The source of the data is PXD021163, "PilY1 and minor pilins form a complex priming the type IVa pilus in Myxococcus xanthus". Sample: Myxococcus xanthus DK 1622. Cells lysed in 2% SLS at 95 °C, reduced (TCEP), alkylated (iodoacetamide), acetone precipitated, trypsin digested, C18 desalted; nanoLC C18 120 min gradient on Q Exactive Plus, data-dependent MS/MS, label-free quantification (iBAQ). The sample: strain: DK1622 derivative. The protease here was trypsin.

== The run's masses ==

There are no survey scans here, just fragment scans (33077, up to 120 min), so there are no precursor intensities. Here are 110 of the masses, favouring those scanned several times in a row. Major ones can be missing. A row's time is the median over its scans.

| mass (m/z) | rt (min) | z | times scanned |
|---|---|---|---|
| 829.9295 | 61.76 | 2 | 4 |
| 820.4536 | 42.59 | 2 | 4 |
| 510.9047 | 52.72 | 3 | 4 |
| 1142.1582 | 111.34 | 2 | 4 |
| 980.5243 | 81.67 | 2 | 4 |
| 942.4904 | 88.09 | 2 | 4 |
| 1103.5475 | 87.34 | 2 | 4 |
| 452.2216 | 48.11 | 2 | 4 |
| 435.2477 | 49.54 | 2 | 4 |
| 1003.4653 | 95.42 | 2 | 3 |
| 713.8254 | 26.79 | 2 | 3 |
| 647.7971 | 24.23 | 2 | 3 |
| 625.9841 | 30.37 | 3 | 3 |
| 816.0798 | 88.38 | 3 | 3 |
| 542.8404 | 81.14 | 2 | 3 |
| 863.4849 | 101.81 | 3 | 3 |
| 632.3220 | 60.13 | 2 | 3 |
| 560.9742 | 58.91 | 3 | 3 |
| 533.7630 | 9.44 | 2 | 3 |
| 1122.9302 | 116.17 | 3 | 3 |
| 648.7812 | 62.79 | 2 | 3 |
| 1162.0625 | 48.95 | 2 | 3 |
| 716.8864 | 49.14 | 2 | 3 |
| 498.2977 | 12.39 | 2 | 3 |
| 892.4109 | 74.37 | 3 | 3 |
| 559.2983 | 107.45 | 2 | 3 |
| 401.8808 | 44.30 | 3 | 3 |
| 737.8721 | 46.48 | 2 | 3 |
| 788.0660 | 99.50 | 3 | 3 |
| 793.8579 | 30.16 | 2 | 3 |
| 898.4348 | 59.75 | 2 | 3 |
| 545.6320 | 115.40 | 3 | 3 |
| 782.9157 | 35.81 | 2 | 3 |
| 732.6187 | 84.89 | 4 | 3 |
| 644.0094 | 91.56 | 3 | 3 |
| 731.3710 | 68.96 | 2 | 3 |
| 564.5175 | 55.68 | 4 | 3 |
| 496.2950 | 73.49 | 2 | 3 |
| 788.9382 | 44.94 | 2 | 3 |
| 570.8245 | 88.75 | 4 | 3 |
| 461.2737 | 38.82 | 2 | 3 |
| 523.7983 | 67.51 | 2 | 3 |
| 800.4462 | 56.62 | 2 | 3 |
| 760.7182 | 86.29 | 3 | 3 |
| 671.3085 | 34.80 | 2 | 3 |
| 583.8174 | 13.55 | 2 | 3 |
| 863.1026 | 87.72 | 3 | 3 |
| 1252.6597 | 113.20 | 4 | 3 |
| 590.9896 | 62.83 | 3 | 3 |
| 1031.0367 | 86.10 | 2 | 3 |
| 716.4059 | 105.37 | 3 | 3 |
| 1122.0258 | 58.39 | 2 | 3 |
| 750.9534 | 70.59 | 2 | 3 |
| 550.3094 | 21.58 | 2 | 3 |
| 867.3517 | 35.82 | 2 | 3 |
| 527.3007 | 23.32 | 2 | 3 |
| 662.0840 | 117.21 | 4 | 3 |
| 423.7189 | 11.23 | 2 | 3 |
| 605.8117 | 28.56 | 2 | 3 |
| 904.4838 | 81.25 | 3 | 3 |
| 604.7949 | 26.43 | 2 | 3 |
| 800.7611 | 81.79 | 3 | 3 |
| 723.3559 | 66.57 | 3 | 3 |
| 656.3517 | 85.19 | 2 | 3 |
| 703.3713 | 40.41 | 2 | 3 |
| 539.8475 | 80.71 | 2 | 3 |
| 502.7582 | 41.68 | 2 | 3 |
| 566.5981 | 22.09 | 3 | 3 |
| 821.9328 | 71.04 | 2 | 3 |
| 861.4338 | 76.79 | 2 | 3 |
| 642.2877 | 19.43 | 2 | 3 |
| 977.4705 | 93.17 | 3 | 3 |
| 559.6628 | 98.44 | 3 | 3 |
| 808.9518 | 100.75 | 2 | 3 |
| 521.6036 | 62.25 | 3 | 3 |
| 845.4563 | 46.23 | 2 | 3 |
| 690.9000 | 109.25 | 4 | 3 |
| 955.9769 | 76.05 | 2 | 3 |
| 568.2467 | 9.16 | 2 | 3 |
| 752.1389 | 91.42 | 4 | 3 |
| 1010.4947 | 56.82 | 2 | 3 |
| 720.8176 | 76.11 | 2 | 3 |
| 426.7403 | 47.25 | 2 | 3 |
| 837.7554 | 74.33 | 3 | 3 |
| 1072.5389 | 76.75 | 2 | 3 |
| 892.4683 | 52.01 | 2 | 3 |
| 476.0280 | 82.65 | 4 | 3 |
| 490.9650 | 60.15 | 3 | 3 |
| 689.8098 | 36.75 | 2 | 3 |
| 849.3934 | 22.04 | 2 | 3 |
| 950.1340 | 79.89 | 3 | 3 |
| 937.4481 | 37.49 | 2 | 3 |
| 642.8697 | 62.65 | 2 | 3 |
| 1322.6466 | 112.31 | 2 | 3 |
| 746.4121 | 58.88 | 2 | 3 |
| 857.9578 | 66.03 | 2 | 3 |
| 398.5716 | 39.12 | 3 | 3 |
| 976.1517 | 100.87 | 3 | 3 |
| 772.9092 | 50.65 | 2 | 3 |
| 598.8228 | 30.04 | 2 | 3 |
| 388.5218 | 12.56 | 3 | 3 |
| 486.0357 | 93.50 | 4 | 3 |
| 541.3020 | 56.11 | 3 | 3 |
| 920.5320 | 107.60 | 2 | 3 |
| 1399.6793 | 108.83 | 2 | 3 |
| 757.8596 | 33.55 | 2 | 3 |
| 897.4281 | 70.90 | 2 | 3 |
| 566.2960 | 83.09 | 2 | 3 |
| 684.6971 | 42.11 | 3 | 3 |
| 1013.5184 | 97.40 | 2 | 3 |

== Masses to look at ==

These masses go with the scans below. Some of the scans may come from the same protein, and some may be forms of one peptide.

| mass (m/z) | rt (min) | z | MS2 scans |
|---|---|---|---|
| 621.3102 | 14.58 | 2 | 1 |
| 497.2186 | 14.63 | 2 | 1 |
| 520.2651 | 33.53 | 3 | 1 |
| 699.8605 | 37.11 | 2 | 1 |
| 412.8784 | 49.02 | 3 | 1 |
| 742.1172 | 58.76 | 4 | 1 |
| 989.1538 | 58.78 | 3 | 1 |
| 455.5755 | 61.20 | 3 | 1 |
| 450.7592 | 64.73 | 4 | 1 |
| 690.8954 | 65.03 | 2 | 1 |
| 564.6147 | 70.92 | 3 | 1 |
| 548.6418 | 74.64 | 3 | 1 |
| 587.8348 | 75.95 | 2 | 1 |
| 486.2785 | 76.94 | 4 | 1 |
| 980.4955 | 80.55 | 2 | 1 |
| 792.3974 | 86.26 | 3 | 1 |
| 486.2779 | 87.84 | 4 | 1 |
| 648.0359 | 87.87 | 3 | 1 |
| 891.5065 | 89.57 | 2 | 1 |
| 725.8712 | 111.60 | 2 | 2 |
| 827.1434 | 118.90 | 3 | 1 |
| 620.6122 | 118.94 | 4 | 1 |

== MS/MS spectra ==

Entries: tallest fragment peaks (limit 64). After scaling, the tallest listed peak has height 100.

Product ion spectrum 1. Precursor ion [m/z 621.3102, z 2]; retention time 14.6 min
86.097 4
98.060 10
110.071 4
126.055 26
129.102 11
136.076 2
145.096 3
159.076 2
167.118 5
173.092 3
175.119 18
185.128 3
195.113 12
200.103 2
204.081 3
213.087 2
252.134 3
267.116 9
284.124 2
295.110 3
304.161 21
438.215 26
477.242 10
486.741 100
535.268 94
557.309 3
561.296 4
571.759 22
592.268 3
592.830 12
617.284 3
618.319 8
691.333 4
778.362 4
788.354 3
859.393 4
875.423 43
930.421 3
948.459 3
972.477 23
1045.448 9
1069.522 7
Candidate: ATPPPSVDTSNR - 99%
Labelled peaks:
- 486.741: y9(2+)
- 535.268: y10(2+)
- 875.423: y8
- 438.215: y8(2+)
- 972.477: y9
- 175.119: y1
- 195.113: int. PP
- 477.242: y4
- 1069.522: y10
- 167.118: int. PP-CO
- 691.333: y6
- 778.362: y7
- 145.096: a2
- 592.268: y5
- 252.134: b3-H2O
- 173.092: b2
Likely interfering peptide: VPDAAGNPTDER, 2+, precursor 621.29. Ions: y2 304.161, y7 788.354, y8 859.393, y9 930.421, y10 1045.448

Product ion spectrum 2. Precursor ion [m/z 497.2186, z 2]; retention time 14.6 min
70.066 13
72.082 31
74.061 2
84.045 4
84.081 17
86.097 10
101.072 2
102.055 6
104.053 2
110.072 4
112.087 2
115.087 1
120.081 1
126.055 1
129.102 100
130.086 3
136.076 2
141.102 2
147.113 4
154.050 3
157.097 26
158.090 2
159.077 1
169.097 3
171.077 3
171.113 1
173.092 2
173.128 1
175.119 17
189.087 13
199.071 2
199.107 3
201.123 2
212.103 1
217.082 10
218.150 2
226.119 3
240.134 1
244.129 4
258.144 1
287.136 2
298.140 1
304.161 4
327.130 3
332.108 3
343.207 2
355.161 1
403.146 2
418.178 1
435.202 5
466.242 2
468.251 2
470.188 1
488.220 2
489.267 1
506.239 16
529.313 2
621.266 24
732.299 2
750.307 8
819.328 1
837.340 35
Candidate: GVSEDAMER - 99%
Labelled peaks:
- 129.102: a2
- 837.340: y7
- 72.082: imm V
- 157.097: b2
- 621.266: y5
- 175.119: y1
- 506.239: y4
- 189.087: int. SE-CO
- 217.082: int. SE
- 750.307: y6
- 102.055: imm E
- 435.202: y3
- 84.045: imm E-H2O
- 304.161: y2
- 244.129: b3
- 332.108: int. SED
- 226.119: b3-H2O
- 158.090: y1-NH3
- 403.146: int. SEDA
- 199.071: int. SE-H2O
- 104.053: imm M
- 287.136: y2-NH3
- 732.299: y6-H2O
- 112.087: imm R-NH3
- 418.178: y3-NH3
- 355.161: b4-H2O
- 470.188: b5-H2O

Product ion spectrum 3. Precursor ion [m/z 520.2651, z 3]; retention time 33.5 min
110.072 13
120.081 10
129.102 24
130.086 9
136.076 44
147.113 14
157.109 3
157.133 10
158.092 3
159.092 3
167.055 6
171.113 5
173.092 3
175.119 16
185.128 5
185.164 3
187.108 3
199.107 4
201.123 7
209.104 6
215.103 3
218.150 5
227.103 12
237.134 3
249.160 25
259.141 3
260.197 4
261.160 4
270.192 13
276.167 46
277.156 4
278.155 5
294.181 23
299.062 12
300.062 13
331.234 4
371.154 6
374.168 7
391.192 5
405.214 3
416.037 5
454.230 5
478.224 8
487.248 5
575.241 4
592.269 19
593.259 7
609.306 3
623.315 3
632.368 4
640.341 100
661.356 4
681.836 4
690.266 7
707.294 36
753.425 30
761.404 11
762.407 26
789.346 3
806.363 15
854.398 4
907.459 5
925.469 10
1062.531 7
Candidate: RIPGTDIVDNSDTR - 99%
Labelled peaks:
- 640.341: b6
- 276.167: y2
- 707.294: y6
- 753.425: b7
- 592.269: y5
- 175.119: y1
- 806.363: y7
- 270.192: b2
- 478.224: y4
- 374.168: y3-NH3
- 690.266: y6-NH3
- 371.154: int. PGTD
- 391.192: y3
- 575.241: y5-NH3
- 623.315: b6-NH3
- 215.103: int. VD
- 259.141: y2-NH3
- 187.108: int. VD-CO
- 158.092: y1-NH3
- 157.109: y1-H2O

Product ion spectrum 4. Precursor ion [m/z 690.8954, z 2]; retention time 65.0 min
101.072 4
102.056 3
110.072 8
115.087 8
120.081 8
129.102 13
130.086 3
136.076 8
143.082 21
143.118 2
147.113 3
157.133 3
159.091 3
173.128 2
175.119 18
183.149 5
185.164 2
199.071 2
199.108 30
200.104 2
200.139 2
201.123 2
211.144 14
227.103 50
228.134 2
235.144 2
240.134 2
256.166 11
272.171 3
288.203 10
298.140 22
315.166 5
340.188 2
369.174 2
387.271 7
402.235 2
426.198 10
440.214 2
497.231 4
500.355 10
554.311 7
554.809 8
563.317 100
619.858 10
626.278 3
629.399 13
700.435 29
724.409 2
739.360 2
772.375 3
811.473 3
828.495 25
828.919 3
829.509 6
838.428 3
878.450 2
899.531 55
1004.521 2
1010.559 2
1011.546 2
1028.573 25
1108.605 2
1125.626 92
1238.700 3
Candidate: AALPEAQAELVLR - 99%
Labelled peaks:
- 563.317: y10(2+)
- 1125.626: y10
- 899.531: y8
- 227.103: int. PE
- 199.108: int. PE-CO
- 700.435: y6
- 1028.573: y9
- 828.495: y7
- 298.140: int. PEA
- 143.082: b2
- 175.119: y1
- 211.144: int. LP
- 629.399: y5
- 256.166: b3
- 426.198: int. PEAQ
- 500.355: y4
- 619.858: y11(2+)
- 288.203: y2
- 115.087: a2
- 554.809: y10-NH3(2+)
- 387.271: y3
- 554.311: y10-H2O(2+)
- 183.149: int. LP-CO
- 101.072: imm Q
- 811.473: y7-NH3
- 102.056: imm E
- 626.278: int. PEAQAE
- 1238.700: y11
- 1010.559: y9-H2O
- 200.104: int. AQ
- 340.188: int. LPE
- 1011.546: y9-NH3
- 1108.605: y10-NH3

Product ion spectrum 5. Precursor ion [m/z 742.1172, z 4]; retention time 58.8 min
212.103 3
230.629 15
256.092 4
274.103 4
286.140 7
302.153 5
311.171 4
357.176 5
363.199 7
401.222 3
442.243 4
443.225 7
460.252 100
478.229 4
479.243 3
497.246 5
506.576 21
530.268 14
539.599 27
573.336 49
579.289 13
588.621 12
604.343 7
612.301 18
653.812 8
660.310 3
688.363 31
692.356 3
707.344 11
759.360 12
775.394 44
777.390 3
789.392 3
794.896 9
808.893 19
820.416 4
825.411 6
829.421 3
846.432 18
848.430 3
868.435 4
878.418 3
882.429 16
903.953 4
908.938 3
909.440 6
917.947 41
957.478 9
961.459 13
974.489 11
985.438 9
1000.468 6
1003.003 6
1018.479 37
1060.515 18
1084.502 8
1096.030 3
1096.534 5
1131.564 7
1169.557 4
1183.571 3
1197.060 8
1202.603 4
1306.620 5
Candidate: ADKYTLQHPDHPNVFALGDASDLPTSR - 99%
Labelled peaks:
- 460.252: y4
- 573.336: y5
- 775.394: y7
- 917.947: b16(2+)
- 1018.479: y10
- 688.363: y6
- 539.599: b14(3+)
- 506.576: b13(3+)
- 808.893: b14(2+)
- 846.432: y8
- 612.301: b16(3+)
- 1060.515: b19(2+)
- 882.429: b15(2+)
- 230.629: y4(2+)
- 961.459: y9
- 588.621: b15(3+)
- 759.360: b13(2+)
- 707.344: b19(3+)
- 974.489: b17(2+)
- 957.478: b8
- 653.812: b11(2+)
- 1197.060: b22(2+)
- 363.199: y3
- 1131.564: y11
- 443.225: y4-NH3
- 286.140: int. LGD
- 1000.468: y10-H2O
- 909.440: b16-NH3(2+)
- 1003.003: b18(2+)
- 1306.620: b11
- 1096.534: b20(2+)+i
- 357.176: int. ALGD
- 311.171: int. PNV
- 478.229: b4
- 820.416: b7
- 274.103: int. DAS
- 1169.557: b10
- 1202.603: y12
- 442.243: y4-H2O
- 256.092: int. DAS-H2O
- 479.243: b8(2+)
- 212.103: int. PN
- 908.938: b16-H2O(2+)
- 1096.030: b20(2+)
- 692.356: b6
- 660.310: int. PDHPNV

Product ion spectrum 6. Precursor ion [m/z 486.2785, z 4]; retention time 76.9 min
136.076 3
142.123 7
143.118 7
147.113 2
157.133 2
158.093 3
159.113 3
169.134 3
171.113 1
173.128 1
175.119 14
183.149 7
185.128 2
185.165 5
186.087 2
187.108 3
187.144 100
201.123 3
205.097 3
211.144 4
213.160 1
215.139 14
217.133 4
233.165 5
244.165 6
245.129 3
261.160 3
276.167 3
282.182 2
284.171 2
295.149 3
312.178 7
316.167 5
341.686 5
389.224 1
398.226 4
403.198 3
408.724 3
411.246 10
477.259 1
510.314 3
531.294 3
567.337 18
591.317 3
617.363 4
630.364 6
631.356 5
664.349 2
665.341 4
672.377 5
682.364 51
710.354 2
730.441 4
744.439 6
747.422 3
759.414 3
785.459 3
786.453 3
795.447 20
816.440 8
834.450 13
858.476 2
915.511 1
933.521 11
Candidate: TIFGVKPFASVLDGVVHR - 90%
Labelled peaks:
- 187.144: a2
- 682.364: y6
- 795.447: y7
- 567.337: y5
- 215.139: b2
- 175.119: y1
- 411.246: y3
- 312.178: y2
- 185.165: int. VL-CO
- 341.686: y6(2+)
- 316.167: int. PFA
- 233.165: int. IF-CO
- 665.341: y6-NH3
- 398.226: y7(2+)
- 217.133: int. PF-CO
- 245.129: int. PF
- 159.113: int. SV-CO
- 261.160: int. IF
- 510.314: y4
- 187.108: int. SV
- 205.097: int. FG
- 158.093: y1-NH3
- 295.149: y2-NH3
- 403.198: int. PFAS
- 284.171: y5(2+)
- 664.349: y6-H2O
- 389.224: y7-H2O(2+)
- 213.160: int. VL

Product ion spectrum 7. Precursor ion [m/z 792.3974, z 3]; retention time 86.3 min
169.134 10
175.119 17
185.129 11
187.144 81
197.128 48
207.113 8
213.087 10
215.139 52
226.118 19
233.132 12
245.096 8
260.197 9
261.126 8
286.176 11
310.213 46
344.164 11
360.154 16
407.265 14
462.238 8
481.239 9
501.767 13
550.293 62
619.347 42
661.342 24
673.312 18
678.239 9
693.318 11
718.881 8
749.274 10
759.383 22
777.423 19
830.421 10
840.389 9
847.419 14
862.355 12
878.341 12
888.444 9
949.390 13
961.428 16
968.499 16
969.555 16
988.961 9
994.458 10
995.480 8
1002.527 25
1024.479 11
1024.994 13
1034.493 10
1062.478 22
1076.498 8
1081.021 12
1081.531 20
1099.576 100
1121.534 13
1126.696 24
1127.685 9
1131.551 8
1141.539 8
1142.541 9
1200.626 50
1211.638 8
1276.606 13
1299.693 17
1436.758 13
Candidate: ITLAYDMMHVTPPQSAPDFIK - 99%
Labelled peaks:
- 1099.576: y10
- 187.144: a2
- 550.293: y10(2+)
- 215.139: b2
- 1200.626: y11
- 197.128: b2-H2O
- 310.213: b3-H2O
- 619.347: y5
- 1002.527: y9
- 1081.531: y19(2+)+i
- 226.118: int. PQ
- 1299.693: y12
- 360.154: int. PDF
- 407.265: y3
- 501.767: y9(2+)
- 1276.606: b11
- 1436.758: y13
- 1081.021: y19(2+)
- 1024.479: y18(2+)
- 286.176: int. TLA
- 185.129: int. LA
- 213.087: int. PD
- 260.197: y2
- 481.239: int. PPQSA
- 988.961: y17(2+)
- 888.444: y8-NH3
- 1131.551: y20(2+)
- 718.881: y13(2+)
- 1076.498: b9

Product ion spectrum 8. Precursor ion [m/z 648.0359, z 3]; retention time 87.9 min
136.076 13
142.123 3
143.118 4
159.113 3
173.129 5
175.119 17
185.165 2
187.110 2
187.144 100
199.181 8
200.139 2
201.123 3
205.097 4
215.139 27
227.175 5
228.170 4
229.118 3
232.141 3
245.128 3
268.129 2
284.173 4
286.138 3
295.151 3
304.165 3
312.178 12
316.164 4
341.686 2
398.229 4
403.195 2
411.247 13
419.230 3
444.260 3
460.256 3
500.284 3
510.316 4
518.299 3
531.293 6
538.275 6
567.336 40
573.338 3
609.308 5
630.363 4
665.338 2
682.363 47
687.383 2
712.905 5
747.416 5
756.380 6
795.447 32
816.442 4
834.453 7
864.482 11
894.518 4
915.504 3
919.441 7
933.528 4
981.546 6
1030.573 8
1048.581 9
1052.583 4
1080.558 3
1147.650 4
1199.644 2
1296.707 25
The same neutral mass as scan 6, in a different charge state, but 11 min later. Recurring here: scan 6's y3, y4, y5, y5(2+), y6, y6(2+), y7 and y7(2+).
Candidate: TIFGVKPFASVLDGVVHR - 99%
Labelled peaks:
- 187.144: a2
- 682.363: y6
- 567.336: y5
- 795.447: y7
- 215.139: b2
- 1296.707: y12
- 175.119: y1
- 411.247: y3
- 312.178: y2
- 864.482: y16(2+)
- 1048.581: b10
- 1030.573: b10-H2O
- 981.546: y9
- 712.905: y13(2+)
- 398.229: y7(2+)
- 1147.650: b11
- 894.518: y8
- 284.173: y5(2+)
- 205.097: int. FG
- 1052.583: y10
- 316.164: int. PFA
- 228.170: int. VK
- 510.316: y4
- 304.165: int. FGV
- 444.260: int. KPFA
- 201.123: int. LD-CO
- 518.299: b5
- 419.230: b4
- 295.151: y2-NH3
- 229.118: int. LD
- 500.284: b5-H2O
- 286.138: int. LDG
- 245.128: int. PF
- 665.338: y6-NH3
- 1199.644: y11
- 341.686: y6(2+)
- 403.195: int. PFAS
Likely interfering peptide: LLTLPSTYTSITNDQVKAVAAKYFAPEHR, 5+, precursor 647.75. Ions: b2 227.175, y4 538.275, y5 609.308, y6 756.380, y7 919.441

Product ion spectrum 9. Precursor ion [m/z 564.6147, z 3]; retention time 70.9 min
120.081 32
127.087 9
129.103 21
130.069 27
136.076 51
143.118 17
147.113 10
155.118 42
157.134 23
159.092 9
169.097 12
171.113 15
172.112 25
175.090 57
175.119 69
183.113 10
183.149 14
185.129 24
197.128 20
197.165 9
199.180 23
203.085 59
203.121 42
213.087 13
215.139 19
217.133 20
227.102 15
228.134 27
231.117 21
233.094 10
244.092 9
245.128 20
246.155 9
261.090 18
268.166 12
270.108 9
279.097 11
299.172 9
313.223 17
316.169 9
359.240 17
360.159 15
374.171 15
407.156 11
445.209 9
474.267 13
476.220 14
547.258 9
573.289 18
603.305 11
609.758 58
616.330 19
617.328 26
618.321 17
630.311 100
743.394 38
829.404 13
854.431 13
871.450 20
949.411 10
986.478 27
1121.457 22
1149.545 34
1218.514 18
Candidate: MALGGIYDQLGGGFHR - 99%
Labelled peaks:
- 630.311: y6
- 175.119: y1
- 203.085: b2
- 175.090: a2
- 136.076: imm Y
- 743.394: y7
- 1149.545: y10
- 120.081: imm F
- 986.478: y9
- 228.134: int. LGG
- 871.450: y8
- 573.289: y5
- 854.431: y8-NH3
- 407.156: int. YDQ
- 316.169: b3
- 299.172: int. QLG

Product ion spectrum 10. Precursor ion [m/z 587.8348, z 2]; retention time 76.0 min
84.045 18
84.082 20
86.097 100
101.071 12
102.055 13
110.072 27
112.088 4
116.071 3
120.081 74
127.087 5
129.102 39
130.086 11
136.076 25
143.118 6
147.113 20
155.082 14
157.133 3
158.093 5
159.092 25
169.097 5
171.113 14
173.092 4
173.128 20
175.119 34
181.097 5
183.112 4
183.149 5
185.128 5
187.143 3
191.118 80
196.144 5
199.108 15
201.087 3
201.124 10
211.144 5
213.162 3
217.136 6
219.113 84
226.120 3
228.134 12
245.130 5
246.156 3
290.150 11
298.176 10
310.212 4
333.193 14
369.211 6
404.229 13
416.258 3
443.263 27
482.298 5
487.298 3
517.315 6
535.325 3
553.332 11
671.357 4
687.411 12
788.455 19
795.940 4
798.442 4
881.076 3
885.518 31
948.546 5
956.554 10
Candidate: AFAPTVALAWK - 99%
Labelled peaks:
- 86.097: imm L/I
- 219.113: b2
- 191.118: a2
- 120.081: imm F
- 129.102: y1-H2O
- 885.518: y8
- 443.263: y8(2+)
- 159.092: imm W
- 84.082: imm K-NH3
- 147.113: y1
- 173.128: int. TV-CO
- 788.455: y7
- 199.108: int. PT
- 333.193: y2
- 171.113: int. VA
- 404.229: y3
- 687.411: y6
- 130.086: y1-NH3
- 290.150: b3
- 553.332: int. PTVALA
- 956.554: y9
- 298.176: int. PTV
- 201.124: int. TV
- 517.315: y4
- 369.211: int. APTV
- 143.118: int. VA-CO
- 169.097: int. AP
- 482.298: int. PTVAL
- 181.097: int. PT-H2O
- 185.128: int. AL
- 183.112: int. TV-H2O
- 157.133: int. AL-CO

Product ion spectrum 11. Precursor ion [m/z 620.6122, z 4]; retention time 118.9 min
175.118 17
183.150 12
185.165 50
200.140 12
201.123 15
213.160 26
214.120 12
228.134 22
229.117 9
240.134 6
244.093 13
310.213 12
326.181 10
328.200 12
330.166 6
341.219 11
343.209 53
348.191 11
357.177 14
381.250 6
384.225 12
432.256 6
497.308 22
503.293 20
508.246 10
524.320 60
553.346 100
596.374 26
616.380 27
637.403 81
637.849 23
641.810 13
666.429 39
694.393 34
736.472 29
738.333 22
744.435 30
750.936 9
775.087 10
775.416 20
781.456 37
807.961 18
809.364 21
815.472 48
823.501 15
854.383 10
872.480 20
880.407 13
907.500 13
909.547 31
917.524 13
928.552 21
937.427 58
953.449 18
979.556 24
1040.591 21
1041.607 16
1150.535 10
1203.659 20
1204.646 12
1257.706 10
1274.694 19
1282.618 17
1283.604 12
Candidate: KQAPVLVENLLAYMKDLPLPAR - 90%
Labelled peaks:
- 553.346: y5
- 637.403: b6
- 524.320: b5
- 343.209: y3
- 185.165: int. VL-CO
- 666.429: y6
- 781.456: y7
- 694.393: y12(2+)
- 909.547: y8
- 736.472: b7
- 213.160: int. VL
- 979.556: b9
- 637.849: y11(2+)
- 228.134: int. NL
- 1040.591: y9
- 872.480: y15(2+)
- 1203.659: y10
- 1274.694: y11
- 807.961: y14(2+)
- 175.118: y1
- 201.123: int. VE-CO
- 357.177: int. ENL
- 907.500: b16(2+)
- 244.093: int. EN
- 200.140: int. NL-CO
- 310.213: int. PVL
- 328.200: b3
- 348.191: int. LAY
- 341.219: int. NLL
- 326.181: y3-NH3
- 750.936: y13(2+)
- 229.117: int. VE
- 381.250: int. APVL
- 240.134: b2-NH3
Likely interfering peptide: GVTDC(cam)LGHVAVLTDLLAQLAERK, 4+, precursor 620.59. Ions: y3 432.256, y4 503.293, y5 616.380, y6 744.435, y7 815.472, y8 928.552

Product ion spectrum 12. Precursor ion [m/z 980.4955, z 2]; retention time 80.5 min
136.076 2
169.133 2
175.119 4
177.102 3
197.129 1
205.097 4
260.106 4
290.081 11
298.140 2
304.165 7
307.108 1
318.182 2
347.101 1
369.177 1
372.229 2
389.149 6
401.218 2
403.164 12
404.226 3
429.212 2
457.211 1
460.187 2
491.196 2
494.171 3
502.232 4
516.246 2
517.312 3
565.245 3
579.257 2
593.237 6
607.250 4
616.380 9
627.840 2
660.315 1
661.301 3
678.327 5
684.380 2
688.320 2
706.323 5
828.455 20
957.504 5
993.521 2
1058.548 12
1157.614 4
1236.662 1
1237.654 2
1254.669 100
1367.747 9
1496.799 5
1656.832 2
Candidate: GFVC(cam)ELPVTEPDVLTQR - 99%
Labelled peaks:
- 1254.669: y11
- 828.455: y7
- 403.164: int. C(cam)EL
- 1058.548: y9
- 290.081: int. C(cam)E
- 1367.747: y12
- 616.380: y5
- 304.165: b3
- 593.237: b5
- 389.149: int. VC(cam)E
- 678.327: a6
- 706.323: b6
- 957.504: y8
- 1496.799: y13
- 175.119: y1
- 205.097: b2
- 502.232: int. VC(cam)EL
- 1157.614: y10
- 260.106: int. VC(cam)
- 517.312: y4
- 404.226: y3
- 565.245: a5
- 177.102: a2
- 1656.832: y14
- 627.840: y11(2+)
- 1237.654: y11-NH3
- 688.320: b6-H2O
- 684.380: y12(2+)
- 169.133: int. PV-CO
- 197.129: int. PV
- 1236.662: y11-H2O

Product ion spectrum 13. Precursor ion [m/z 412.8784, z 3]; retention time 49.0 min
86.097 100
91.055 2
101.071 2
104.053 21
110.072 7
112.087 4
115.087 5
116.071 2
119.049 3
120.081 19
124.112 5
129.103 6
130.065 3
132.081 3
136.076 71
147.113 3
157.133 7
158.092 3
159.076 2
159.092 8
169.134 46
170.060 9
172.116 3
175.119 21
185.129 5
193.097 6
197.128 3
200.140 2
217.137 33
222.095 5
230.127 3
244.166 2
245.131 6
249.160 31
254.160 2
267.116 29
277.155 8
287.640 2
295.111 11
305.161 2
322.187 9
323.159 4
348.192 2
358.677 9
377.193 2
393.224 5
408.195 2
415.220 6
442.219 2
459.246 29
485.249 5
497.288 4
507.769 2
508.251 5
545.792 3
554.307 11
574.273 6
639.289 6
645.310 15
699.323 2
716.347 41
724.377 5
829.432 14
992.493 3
Candidate: IMYLAADHFR - 99%
Labelled peaks:
- 86.097: imm L/I
- 136.076: imm Y
- 716.347: y6
- 217.137: a2
- 249.160: int. YL-CO
- 267.116: int. MY-CO
- 459.246: y3
- 104.053: imm M
- 175.119: y1
- 120.081: imm F
- 645.310: y5
- 829.432: y7
- 295.111: int. MY
- 322.187: y2
- 358.677: y6(2+)
- 277.155: int. YL
- 110.072: imm H
- 157.133: int. LA-CO
- 574.273: y4
- 415.220: y7(2+)
- 245.131: b2
- 185.129: int. LA
- 323.159: y5(2+)
- 112.087: imm R-NH3
- 992.493: y8
- 158.092: y1-NH3
- 230.127: y3(2+)
- 408.195: b3
- 348.192: int. YLA
- 699.323: y6-NH3
- 287.640: y4(2+)
- 305.161: y2-NH3
- 442.219: y3-NH3

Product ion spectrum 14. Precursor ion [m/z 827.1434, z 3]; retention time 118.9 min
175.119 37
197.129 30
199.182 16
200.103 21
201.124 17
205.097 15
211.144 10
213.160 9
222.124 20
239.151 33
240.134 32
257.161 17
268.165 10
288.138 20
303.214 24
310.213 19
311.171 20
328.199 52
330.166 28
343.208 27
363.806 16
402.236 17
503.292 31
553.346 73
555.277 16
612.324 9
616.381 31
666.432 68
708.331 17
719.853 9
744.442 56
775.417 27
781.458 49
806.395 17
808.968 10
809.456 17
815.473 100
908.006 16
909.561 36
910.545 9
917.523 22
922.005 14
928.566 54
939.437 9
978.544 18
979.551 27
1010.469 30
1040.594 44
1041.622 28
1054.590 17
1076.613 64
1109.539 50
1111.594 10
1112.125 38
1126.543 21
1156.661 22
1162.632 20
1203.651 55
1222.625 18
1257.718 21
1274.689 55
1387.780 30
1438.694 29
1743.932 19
Same neutral mass as scan 11, in a different charge state and at about the same time. Shared peaks include scan 11's y3, y5, y6, y7, y8, y9, y10 and y11.
Candidate: KQAPVLVENLLAYMKDLPLPAR - 99%
Labelled peaks:
- 553.346: y5
- 666.432: y6
- 1076.613: y19(2+)
- 1274.689: y11
- 1203.651: y10
- 328.199: b3
- 781.458: y7
- 1040.594: y9
- 1112.125: y20(2+)
- 175.119: y1
- 909.561: y8
- 239.151: b2-H2O
- 240.134: b2-NH3
- 1387.780: y12
- 197.129: int. PV
- 979.551: b9
- 343.208: y3
- 200.103: int. QA
- 311.171: b3-NH3
- 1743.932: y15
- 310.213: int. PVL
- 978.544: y17(2+)
- 257.161: b2
- 922.005: y16(2+)
- 268.165: int. APV
- 211.144: int. LP
- 213.160: int. VL
Likely interfering peptide: GVTDC(cam)LGHVAVLTDLLAQLAERK, 3+, precursor 827.12. Ions: y2 303.214, y4 503.292, y5 616.381, y7 815.473, b9 939.437, b10 1010.469, b11 1109.539, y10 1156.661, b12 1222.625, y11 1257.718, b14 1438.694

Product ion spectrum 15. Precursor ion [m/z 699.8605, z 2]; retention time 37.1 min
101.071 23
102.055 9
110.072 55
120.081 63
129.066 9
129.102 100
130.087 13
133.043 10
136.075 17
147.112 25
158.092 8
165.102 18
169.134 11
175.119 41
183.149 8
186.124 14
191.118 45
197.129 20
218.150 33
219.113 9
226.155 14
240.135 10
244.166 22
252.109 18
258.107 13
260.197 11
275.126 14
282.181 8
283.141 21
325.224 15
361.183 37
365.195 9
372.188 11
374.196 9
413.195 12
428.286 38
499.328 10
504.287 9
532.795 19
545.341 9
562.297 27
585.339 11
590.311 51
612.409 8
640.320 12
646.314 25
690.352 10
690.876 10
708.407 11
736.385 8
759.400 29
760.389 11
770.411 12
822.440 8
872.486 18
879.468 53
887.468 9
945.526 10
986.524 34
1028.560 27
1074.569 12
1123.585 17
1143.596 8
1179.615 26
Candidate: FQHNLIAVDGER - 99%
Labelled peaks:
- 120.081: imm F
- 110.072: imm H
- 175.119: y1
- 361.183: y3
- 986.524: y9
- 759.400: y7
- 562.297: y10(2+)
- 646.314: y6
- 101.071: imm Q
- 872.486: y8
- 1123.585: y10
- 413.195: b3
- 640.320: b5
- 102.055: imm E
- 365.195: int. HNL
- 158.092: y1-NH3

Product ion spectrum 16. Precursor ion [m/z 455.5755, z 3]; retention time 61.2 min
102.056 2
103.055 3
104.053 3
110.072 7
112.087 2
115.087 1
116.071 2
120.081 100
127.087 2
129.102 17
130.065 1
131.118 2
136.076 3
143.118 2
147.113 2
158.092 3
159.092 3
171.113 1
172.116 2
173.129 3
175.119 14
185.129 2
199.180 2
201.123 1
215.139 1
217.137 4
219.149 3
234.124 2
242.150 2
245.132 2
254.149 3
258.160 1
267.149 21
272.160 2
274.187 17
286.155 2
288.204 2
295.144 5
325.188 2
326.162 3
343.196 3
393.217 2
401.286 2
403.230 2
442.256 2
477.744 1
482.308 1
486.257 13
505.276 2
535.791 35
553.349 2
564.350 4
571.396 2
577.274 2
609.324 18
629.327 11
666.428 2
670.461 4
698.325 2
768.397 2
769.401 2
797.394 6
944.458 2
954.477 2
Candidate: FFVWRPEEVR - 99%
Labelled peaks:
- 120.081: imm F
- 535.791: y8(2+)
- 267.149: a2
- 609.324: y9(2+)
- 274.187: y2
- 175.119: y1
- 486.257: y7(2+)
- 629.327: y5
- 295.144: b2
- 159.092: imm W
- 158.092: y1-NH3
- 442.256: int. VWR
- 954.477: y7-NH3
- 112.087: imm R-NH3
- 102.056: imm E
- 403.230: y3
- 393.217: y6(2+)
- 286.155: int. VW
- 768.397: y6-NH3
- 477.744: y7-NH3(2+)
- 258.160: int. VW-CO

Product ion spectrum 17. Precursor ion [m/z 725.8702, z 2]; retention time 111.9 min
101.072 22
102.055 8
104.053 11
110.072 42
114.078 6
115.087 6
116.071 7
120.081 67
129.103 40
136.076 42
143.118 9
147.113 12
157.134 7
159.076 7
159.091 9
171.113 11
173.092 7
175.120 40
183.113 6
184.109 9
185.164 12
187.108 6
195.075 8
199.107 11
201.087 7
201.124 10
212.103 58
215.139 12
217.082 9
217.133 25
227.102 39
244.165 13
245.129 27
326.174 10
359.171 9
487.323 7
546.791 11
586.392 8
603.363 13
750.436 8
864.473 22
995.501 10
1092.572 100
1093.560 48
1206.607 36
Candidate: FPNPMNFALMLR - 99%
Labelled peaks:
- 1092.572: y9
- 120.081: imm F
- 212.103: int. PN
- 175.120: y1
- 1206.607: y10
- 245.129: b2
- 217.133: a2
- 864.473: y7
- 603.363: y5
- 546.791: y9(2+)
- 104.053: imm M
- 995.501: y8
- 359.171: b3
- 184.109: int. PN-CO
- 750.436: y6

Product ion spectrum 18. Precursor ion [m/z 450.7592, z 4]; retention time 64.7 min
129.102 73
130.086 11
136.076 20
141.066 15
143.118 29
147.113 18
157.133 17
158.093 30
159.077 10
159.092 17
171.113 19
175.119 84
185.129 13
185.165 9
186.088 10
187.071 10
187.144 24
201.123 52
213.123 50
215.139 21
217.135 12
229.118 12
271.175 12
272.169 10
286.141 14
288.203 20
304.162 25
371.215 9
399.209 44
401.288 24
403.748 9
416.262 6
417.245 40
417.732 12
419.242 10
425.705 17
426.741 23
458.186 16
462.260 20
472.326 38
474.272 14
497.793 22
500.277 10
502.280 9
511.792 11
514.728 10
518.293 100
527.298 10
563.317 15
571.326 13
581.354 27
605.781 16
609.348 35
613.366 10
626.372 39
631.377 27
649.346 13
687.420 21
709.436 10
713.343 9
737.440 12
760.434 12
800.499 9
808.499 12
Candidate: RGGGAPLKDAVFLTLER - 99%
Labelled peaks:
- 518.293: y4
- 175.119: y1
- 399.209: b5
- 417.245: y3
- 609.348: b7
- 158.093: y1-NH3
- 581.354: a7
- 631.377: y5
- 304.162: y2
- 426.741: b9(2+)
- 462.260: b10(2+)
- 286.141: int. DAV
- 737.440: b8
- 417.732: b9-H2O(2+)
- 760.434: y6-H2O
- 511.792: b11(2+)
- 186.088: int. GGA
- 613.366: y5-H2O
- 371.215: a5

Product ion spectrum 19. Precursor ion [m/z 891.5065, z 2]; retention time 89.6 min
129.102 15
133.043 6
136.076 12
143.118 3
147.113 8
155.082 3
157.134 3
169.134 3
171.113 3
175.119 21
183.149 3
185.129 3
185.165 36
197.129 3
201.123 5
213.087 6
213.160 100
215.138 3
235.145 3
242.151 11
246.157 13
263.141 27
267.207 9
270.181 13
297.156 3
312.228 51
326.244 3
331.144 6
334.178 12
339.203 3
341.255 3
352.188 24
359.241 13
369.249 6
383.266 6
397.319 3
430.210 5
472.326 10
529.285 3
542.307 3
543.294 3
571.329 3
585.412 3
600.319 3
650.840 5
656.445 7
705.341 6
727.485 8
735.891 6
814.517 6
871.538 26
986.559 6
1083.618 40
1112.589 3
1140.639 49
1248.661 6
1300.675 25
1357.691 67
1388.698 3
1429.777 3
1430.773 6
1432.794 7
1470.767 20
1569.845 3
Candidate: VLVLGC(cam)GPDGSAALLLAR - 90%
Labelled peaks:
- 213.160: b2
- 1357.691: y14
- 312.228: b3
- 1140.639: y12
- 1083.618: y11
- 185.165: a2
- 871.538: y9
- 1300.675: y13
- 175.119: y1
- 1470.767: y15
- 246.157: y2
- 270.181: int. VLG
- 359.241: y3
- 472.326: y4
- 727.485: y7
- 656.445: y6
- 986.559: y10
- 383.266: int. LVLG
- 369.249: int. AALL
- 331.144: int. LGC(cam)
- 213.087: int. PD
- 133.043: imm C(cam)
- 814.517: y8
- 735.891: y15(2+)
- 430.210: int. VLGC(cam)
- 650.840: y13(2+)
- 171.113: int. LG
- 155.082: int. GP
- 185.129: int. AL
- 585.412: y5
- 1569.845: y16
- 157.134: int. AL-CO
- 143.118: int. LG-CO
- 326.244: int. LVL
- 542.307: y11(2+)

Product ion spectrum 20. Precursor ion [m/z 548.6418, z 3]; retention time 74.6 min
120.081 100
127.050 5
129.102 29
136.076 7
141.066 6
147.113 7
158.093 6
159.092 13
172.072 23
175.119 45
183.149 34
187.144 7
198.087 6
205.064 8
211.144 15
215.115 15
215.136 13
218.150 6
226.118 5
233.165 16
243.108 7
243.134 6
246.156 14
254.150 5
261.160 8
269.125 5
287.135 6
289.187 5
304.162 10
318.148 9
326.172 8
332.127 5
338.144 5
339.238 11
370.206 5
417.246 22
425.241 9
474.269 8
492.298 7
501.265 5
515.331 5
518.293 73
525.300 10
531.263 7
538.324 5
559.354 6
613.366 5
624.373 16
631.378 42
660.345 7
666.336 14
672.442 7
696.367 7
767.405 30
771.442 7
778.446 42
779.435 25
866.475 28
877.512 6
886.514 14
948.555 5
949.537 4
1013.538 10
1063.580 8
Against scan 18, this peptide measures about 156.10 Da lighter. Shared peaks include scan 18's y1, y2, y3, y4 and y5. Moved by the same mass: scan 18's b5 to 243.108 (b4 here).
Candidate: GGGAPLKDAVFLTLER - 99%
Labelled peaks:
- 120.081: imm F
- 518.293: y4
- 175.119: y1
- 778.446: y6
- 631.378: y5
- 183.149: int. PL-CO
- 767.405: b9
- 866.475: b10
- 172.072: b3
- 417.246: y3
- 624.373: int. PLKDAV
- 233.165: int. FL-CO
- 211.144: int. PL
- 215.115: a4
- 339.238: int. PLK
- 1013.538: b11
- 525.300: int. PLKDA
- 304.162: y2
- 261.160: int. FL
- 1063.580: y9
- 243.108: b4
- 696.367: b8
- 243.134: int. LE
- 158.093: y1-NH3
- 287.135: y2-NH3
- 877.512: y7
- 226.118: int. GAP
- 613.366: y5-H2O
- 948.555: y8
- 501.265: y4-NH3

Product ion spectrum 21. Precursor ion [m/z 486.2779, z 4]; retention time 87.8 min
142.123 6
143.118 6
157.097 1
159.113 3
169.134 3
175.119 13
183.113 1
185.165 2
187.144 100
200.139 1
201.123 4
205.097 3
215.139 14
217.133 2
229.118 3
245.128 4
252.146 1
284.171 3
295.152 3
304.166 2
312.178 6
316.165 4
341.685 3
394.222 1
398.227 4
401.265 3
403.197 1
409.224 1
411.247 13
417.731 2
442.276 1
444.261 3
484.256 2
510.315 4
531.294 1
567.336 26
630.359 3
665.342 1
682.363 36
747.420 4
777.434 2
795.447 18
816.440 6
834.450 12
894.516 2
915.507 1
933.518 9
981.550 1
The same precursor as scan 6, but 11 min later. Shared peaks include scan 6's y3, y4, y5, y5(2+), y6, y6(2+), y7 and y7(2+).
Candidate: TIFGVKPFASVLDGVVHR - 99%
Labelled peaks:
- 187.144: a2
- 682.363: y6
- 567.336: y5
- 795.447: y7
- 215.139: b2
- 411.247: y3
- 175.119: y1
- 312.178: y2
- 316.165: int. PFA
- 510.315: y4
- 245.128: int. PF
- 398.227: y7(2+)
- 201.123: int. LD-CO
- 284.171: y5(2+)
- 444.261: int. KPFA
- 229.118: int. LD
- 205.097: int. FG
- 341.685: y6(2+)
- 295.152: y2-NH3
- 217.133: int. PF-CO
- 894.516: y8
- 777.434: y7-H2O
- 304.166: int. FGV
- 403.197: int. PFAS
- 981.550: y9
- 394.222: y3-NH3
- 157.097: int. GV
- 665.342: y6-NH3

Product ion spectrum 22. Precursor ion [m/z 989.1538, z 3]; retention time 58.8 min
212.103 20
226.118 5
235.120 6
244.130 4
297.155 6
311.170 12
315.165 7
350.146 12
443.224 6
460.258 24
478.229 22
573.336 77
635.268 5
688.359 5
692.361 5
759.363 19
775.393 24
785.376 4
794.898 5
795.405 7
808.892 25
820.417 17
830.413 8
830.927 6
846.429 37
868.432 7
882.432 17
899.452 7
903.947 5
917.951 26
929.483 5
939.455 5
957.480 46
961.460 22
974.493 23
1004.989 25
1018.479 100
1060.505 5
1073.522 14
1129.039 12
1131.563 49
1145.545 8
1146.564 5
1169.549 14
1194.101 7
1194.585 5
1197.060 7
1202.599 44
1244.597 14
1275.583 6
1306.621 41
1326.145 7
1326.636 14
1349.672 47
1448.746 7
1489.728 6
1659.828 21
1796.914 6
Same neutral mass as scan 5, at another charge and at about the same time. The peaks in common include that scan's y5, y6, y7, y8, y9, y10, y11 and y12.
Candidate: ADKYTLQHPDHPNVFALGDASDLPTSR - 99%
Labelled peaks:
- 1018.479: y10
- 573.336: y5
- 1131.563: y11
- 1349.672: y13
- 957.480: b8
- 1202.599: y12
- 1306.621: b11
- 846.429: y8
- 917.951: b16(2+)
- 808.892: b14(2+)
- 1004.989: y19(2+)
- 460.258: y4
- 775.393: y7
- 974.493: b17(2+)
- 478.229: b4
- 961.460: y9
- 1659.828: y16
- 212.103: int. PN
- 759.363: b13(2+)
- 882.432: b15(2+)
- 820.417: b7
- 1073.522: y20(2+)
- 1244.597: y23(2+)
- 1169.549: b10
- 1326.636: y24(2+)+i
- 1129.039: y21-NH3(2+)
- 311.170: int. PNV
- 350.146: int. HPD
- 830.413: y16(2+)
- 1326.145: y24(2+)
- 1194.101: y22(2+)
- 315.165: b3
- 1448.746: y14
- 1197.060: b22(2+)
- 443.224: y4-NH3
- 1796.914: y17
- 297.155: b3-H2O
- 235.120: int. HP
- 688.359: y6
- 1060.505: b19(2+)
- 929.483: a8
- 939.455: b8-H2O
- 692.361: b6
- 244.130: int. DK

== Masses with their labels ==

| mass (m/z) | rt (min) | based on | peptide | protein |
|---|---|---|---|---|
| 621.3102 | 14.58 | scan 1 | ATPPPSVDTSNR | Spermatogenesis-associated protein 20-like TRX domain-containing protein (Q1CZT2) |
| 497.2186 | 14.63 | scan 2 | GVSEDAMER | Spermatogenesis-associated protein 20-like TRX domain-containing protein (Q1CZT2) |
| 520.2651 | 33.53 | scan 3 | RIPGTDIVDNSDTR | Lipoprotein (Q1D9C9) |
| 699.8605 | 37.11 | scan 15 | FQHNLIAVDGER | FAD/NAD(P)-binding domain-containing protein (Q1DFV9) |
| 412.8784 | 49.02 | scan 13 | IMYLAADHFR | FAD/NAD(P)-binding domain-containing protein (Q1DFV9) |
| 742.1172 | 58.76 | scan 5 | ADKYTLQHPDHPNVFALGDASDLPTSR | FAD/NAD(P)-binding domain-containing protein (Q1DFV9) |
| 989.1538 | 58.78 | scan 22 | ADKYTLQHPDHPNVFALGDASDLPTSR | FAD/NAD(P)-binding domain-containing protein (Q1DFV9) |
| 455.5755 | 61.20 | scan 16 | FFVWRPEEVR | Spermatogenesis-associated protein 20-like TRX domain-containing protein (Q1CZT2) |
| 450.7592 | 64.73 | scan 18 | RGGGAPLKDAVFLTLER | Spermatogenesis-associated protein 20-like TRX domain-containing protein (Q1CZT2) |
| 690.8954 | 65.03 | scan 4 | AALPEAQAELVLR | Spermatogenesis-associated protein 20-like TRX domain-containing protein (Q1CZT2) |
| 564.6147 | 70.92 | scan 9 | MALGGIYDQLGGGFHR | Spermatogenesis-associated protein 20-like TRX domain-containing protein (Q1CZT2) |
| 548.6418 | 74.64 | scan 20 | GGGAPLKDAVFLTLER | Spermatogenesis-associated protein 20-like TRX domain-containing protein (Q1CZT2) |
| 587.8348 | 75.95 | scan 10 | AFAPTVALAWK | Spermatogenesis-associated protein 20-like TRX domain-containing protein (Q1CZT2) |
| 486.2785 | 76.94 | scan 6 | TIFGVKPFASVLDGVVHR | FAD/NAD(P)-binding domain-containing protein (Q1DFV9) |
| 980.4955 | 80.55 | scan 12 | GFVC(cam)ELPVTEPDVLTQR | Spermatogenesis-associated protein 20-like TRX domain-containing protein (Q1CZT2) |
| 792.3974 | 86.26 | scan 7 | ITLAYDMMHVTPPQSAPDFIK | FAD/NAD(P)-binding domain-containing protein (Q1DFV9) |
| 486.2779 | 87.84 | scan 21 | TIFGVKPFASVLDGVVHR | FAD/NAD(P)-binding domain-containing protein (Q1DFV9) |
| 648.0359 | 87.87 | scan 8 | TIFGVKPFASVLDGVVHR | FAD/NAD(P)-binding domain-containing protein (Q1DFV9) |
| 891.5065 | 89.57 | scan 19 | VLVLGC(cam)GPDGSAALLLAR | Methyltransferase domain-containing protein (Q1D7I2) |
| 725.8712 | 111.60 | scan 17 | FPNPMNFALMLR | Spermatogenesis-associated protein 20-like TRX domain-containing protein (Q1CZT2) |
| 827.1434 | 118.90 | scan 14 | KQAPVLVENLLAYMKDLPLPAR | FAD/NAD(P)-binding domain-containing protein (Q1DFV9) |
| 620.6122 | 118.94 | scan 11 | KQAPVLVENLLAYMKDLPLPAR | FAD/NAD(P)-binding domain-containing protein (Q1DFV9) |

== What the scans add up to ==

- Scans 1, 2, 4, 9, 10, 12, 16, 17, 18 and 20: 10 peptides of Spermatogenesis-associated protein 20-like TRX domain-containing protein (MXAN_5954, Q1CZT2). These scans cover residues 2-13, 216-227, 231-263, 338-360, 391-399, 632-642 and 673-689 of its 696 residues.
- Scans 5, 6, 7, 8, 11, 13, 14, 15, 21 and 22: 6 peptides of FAD/NAD(P)-binding domain-containing protein (MXAN_0181, Q1DFV9). These scans cover residues 210-219, 237-254, 261-272, 288-308, 325-351 and 358-379 of its 443 residues.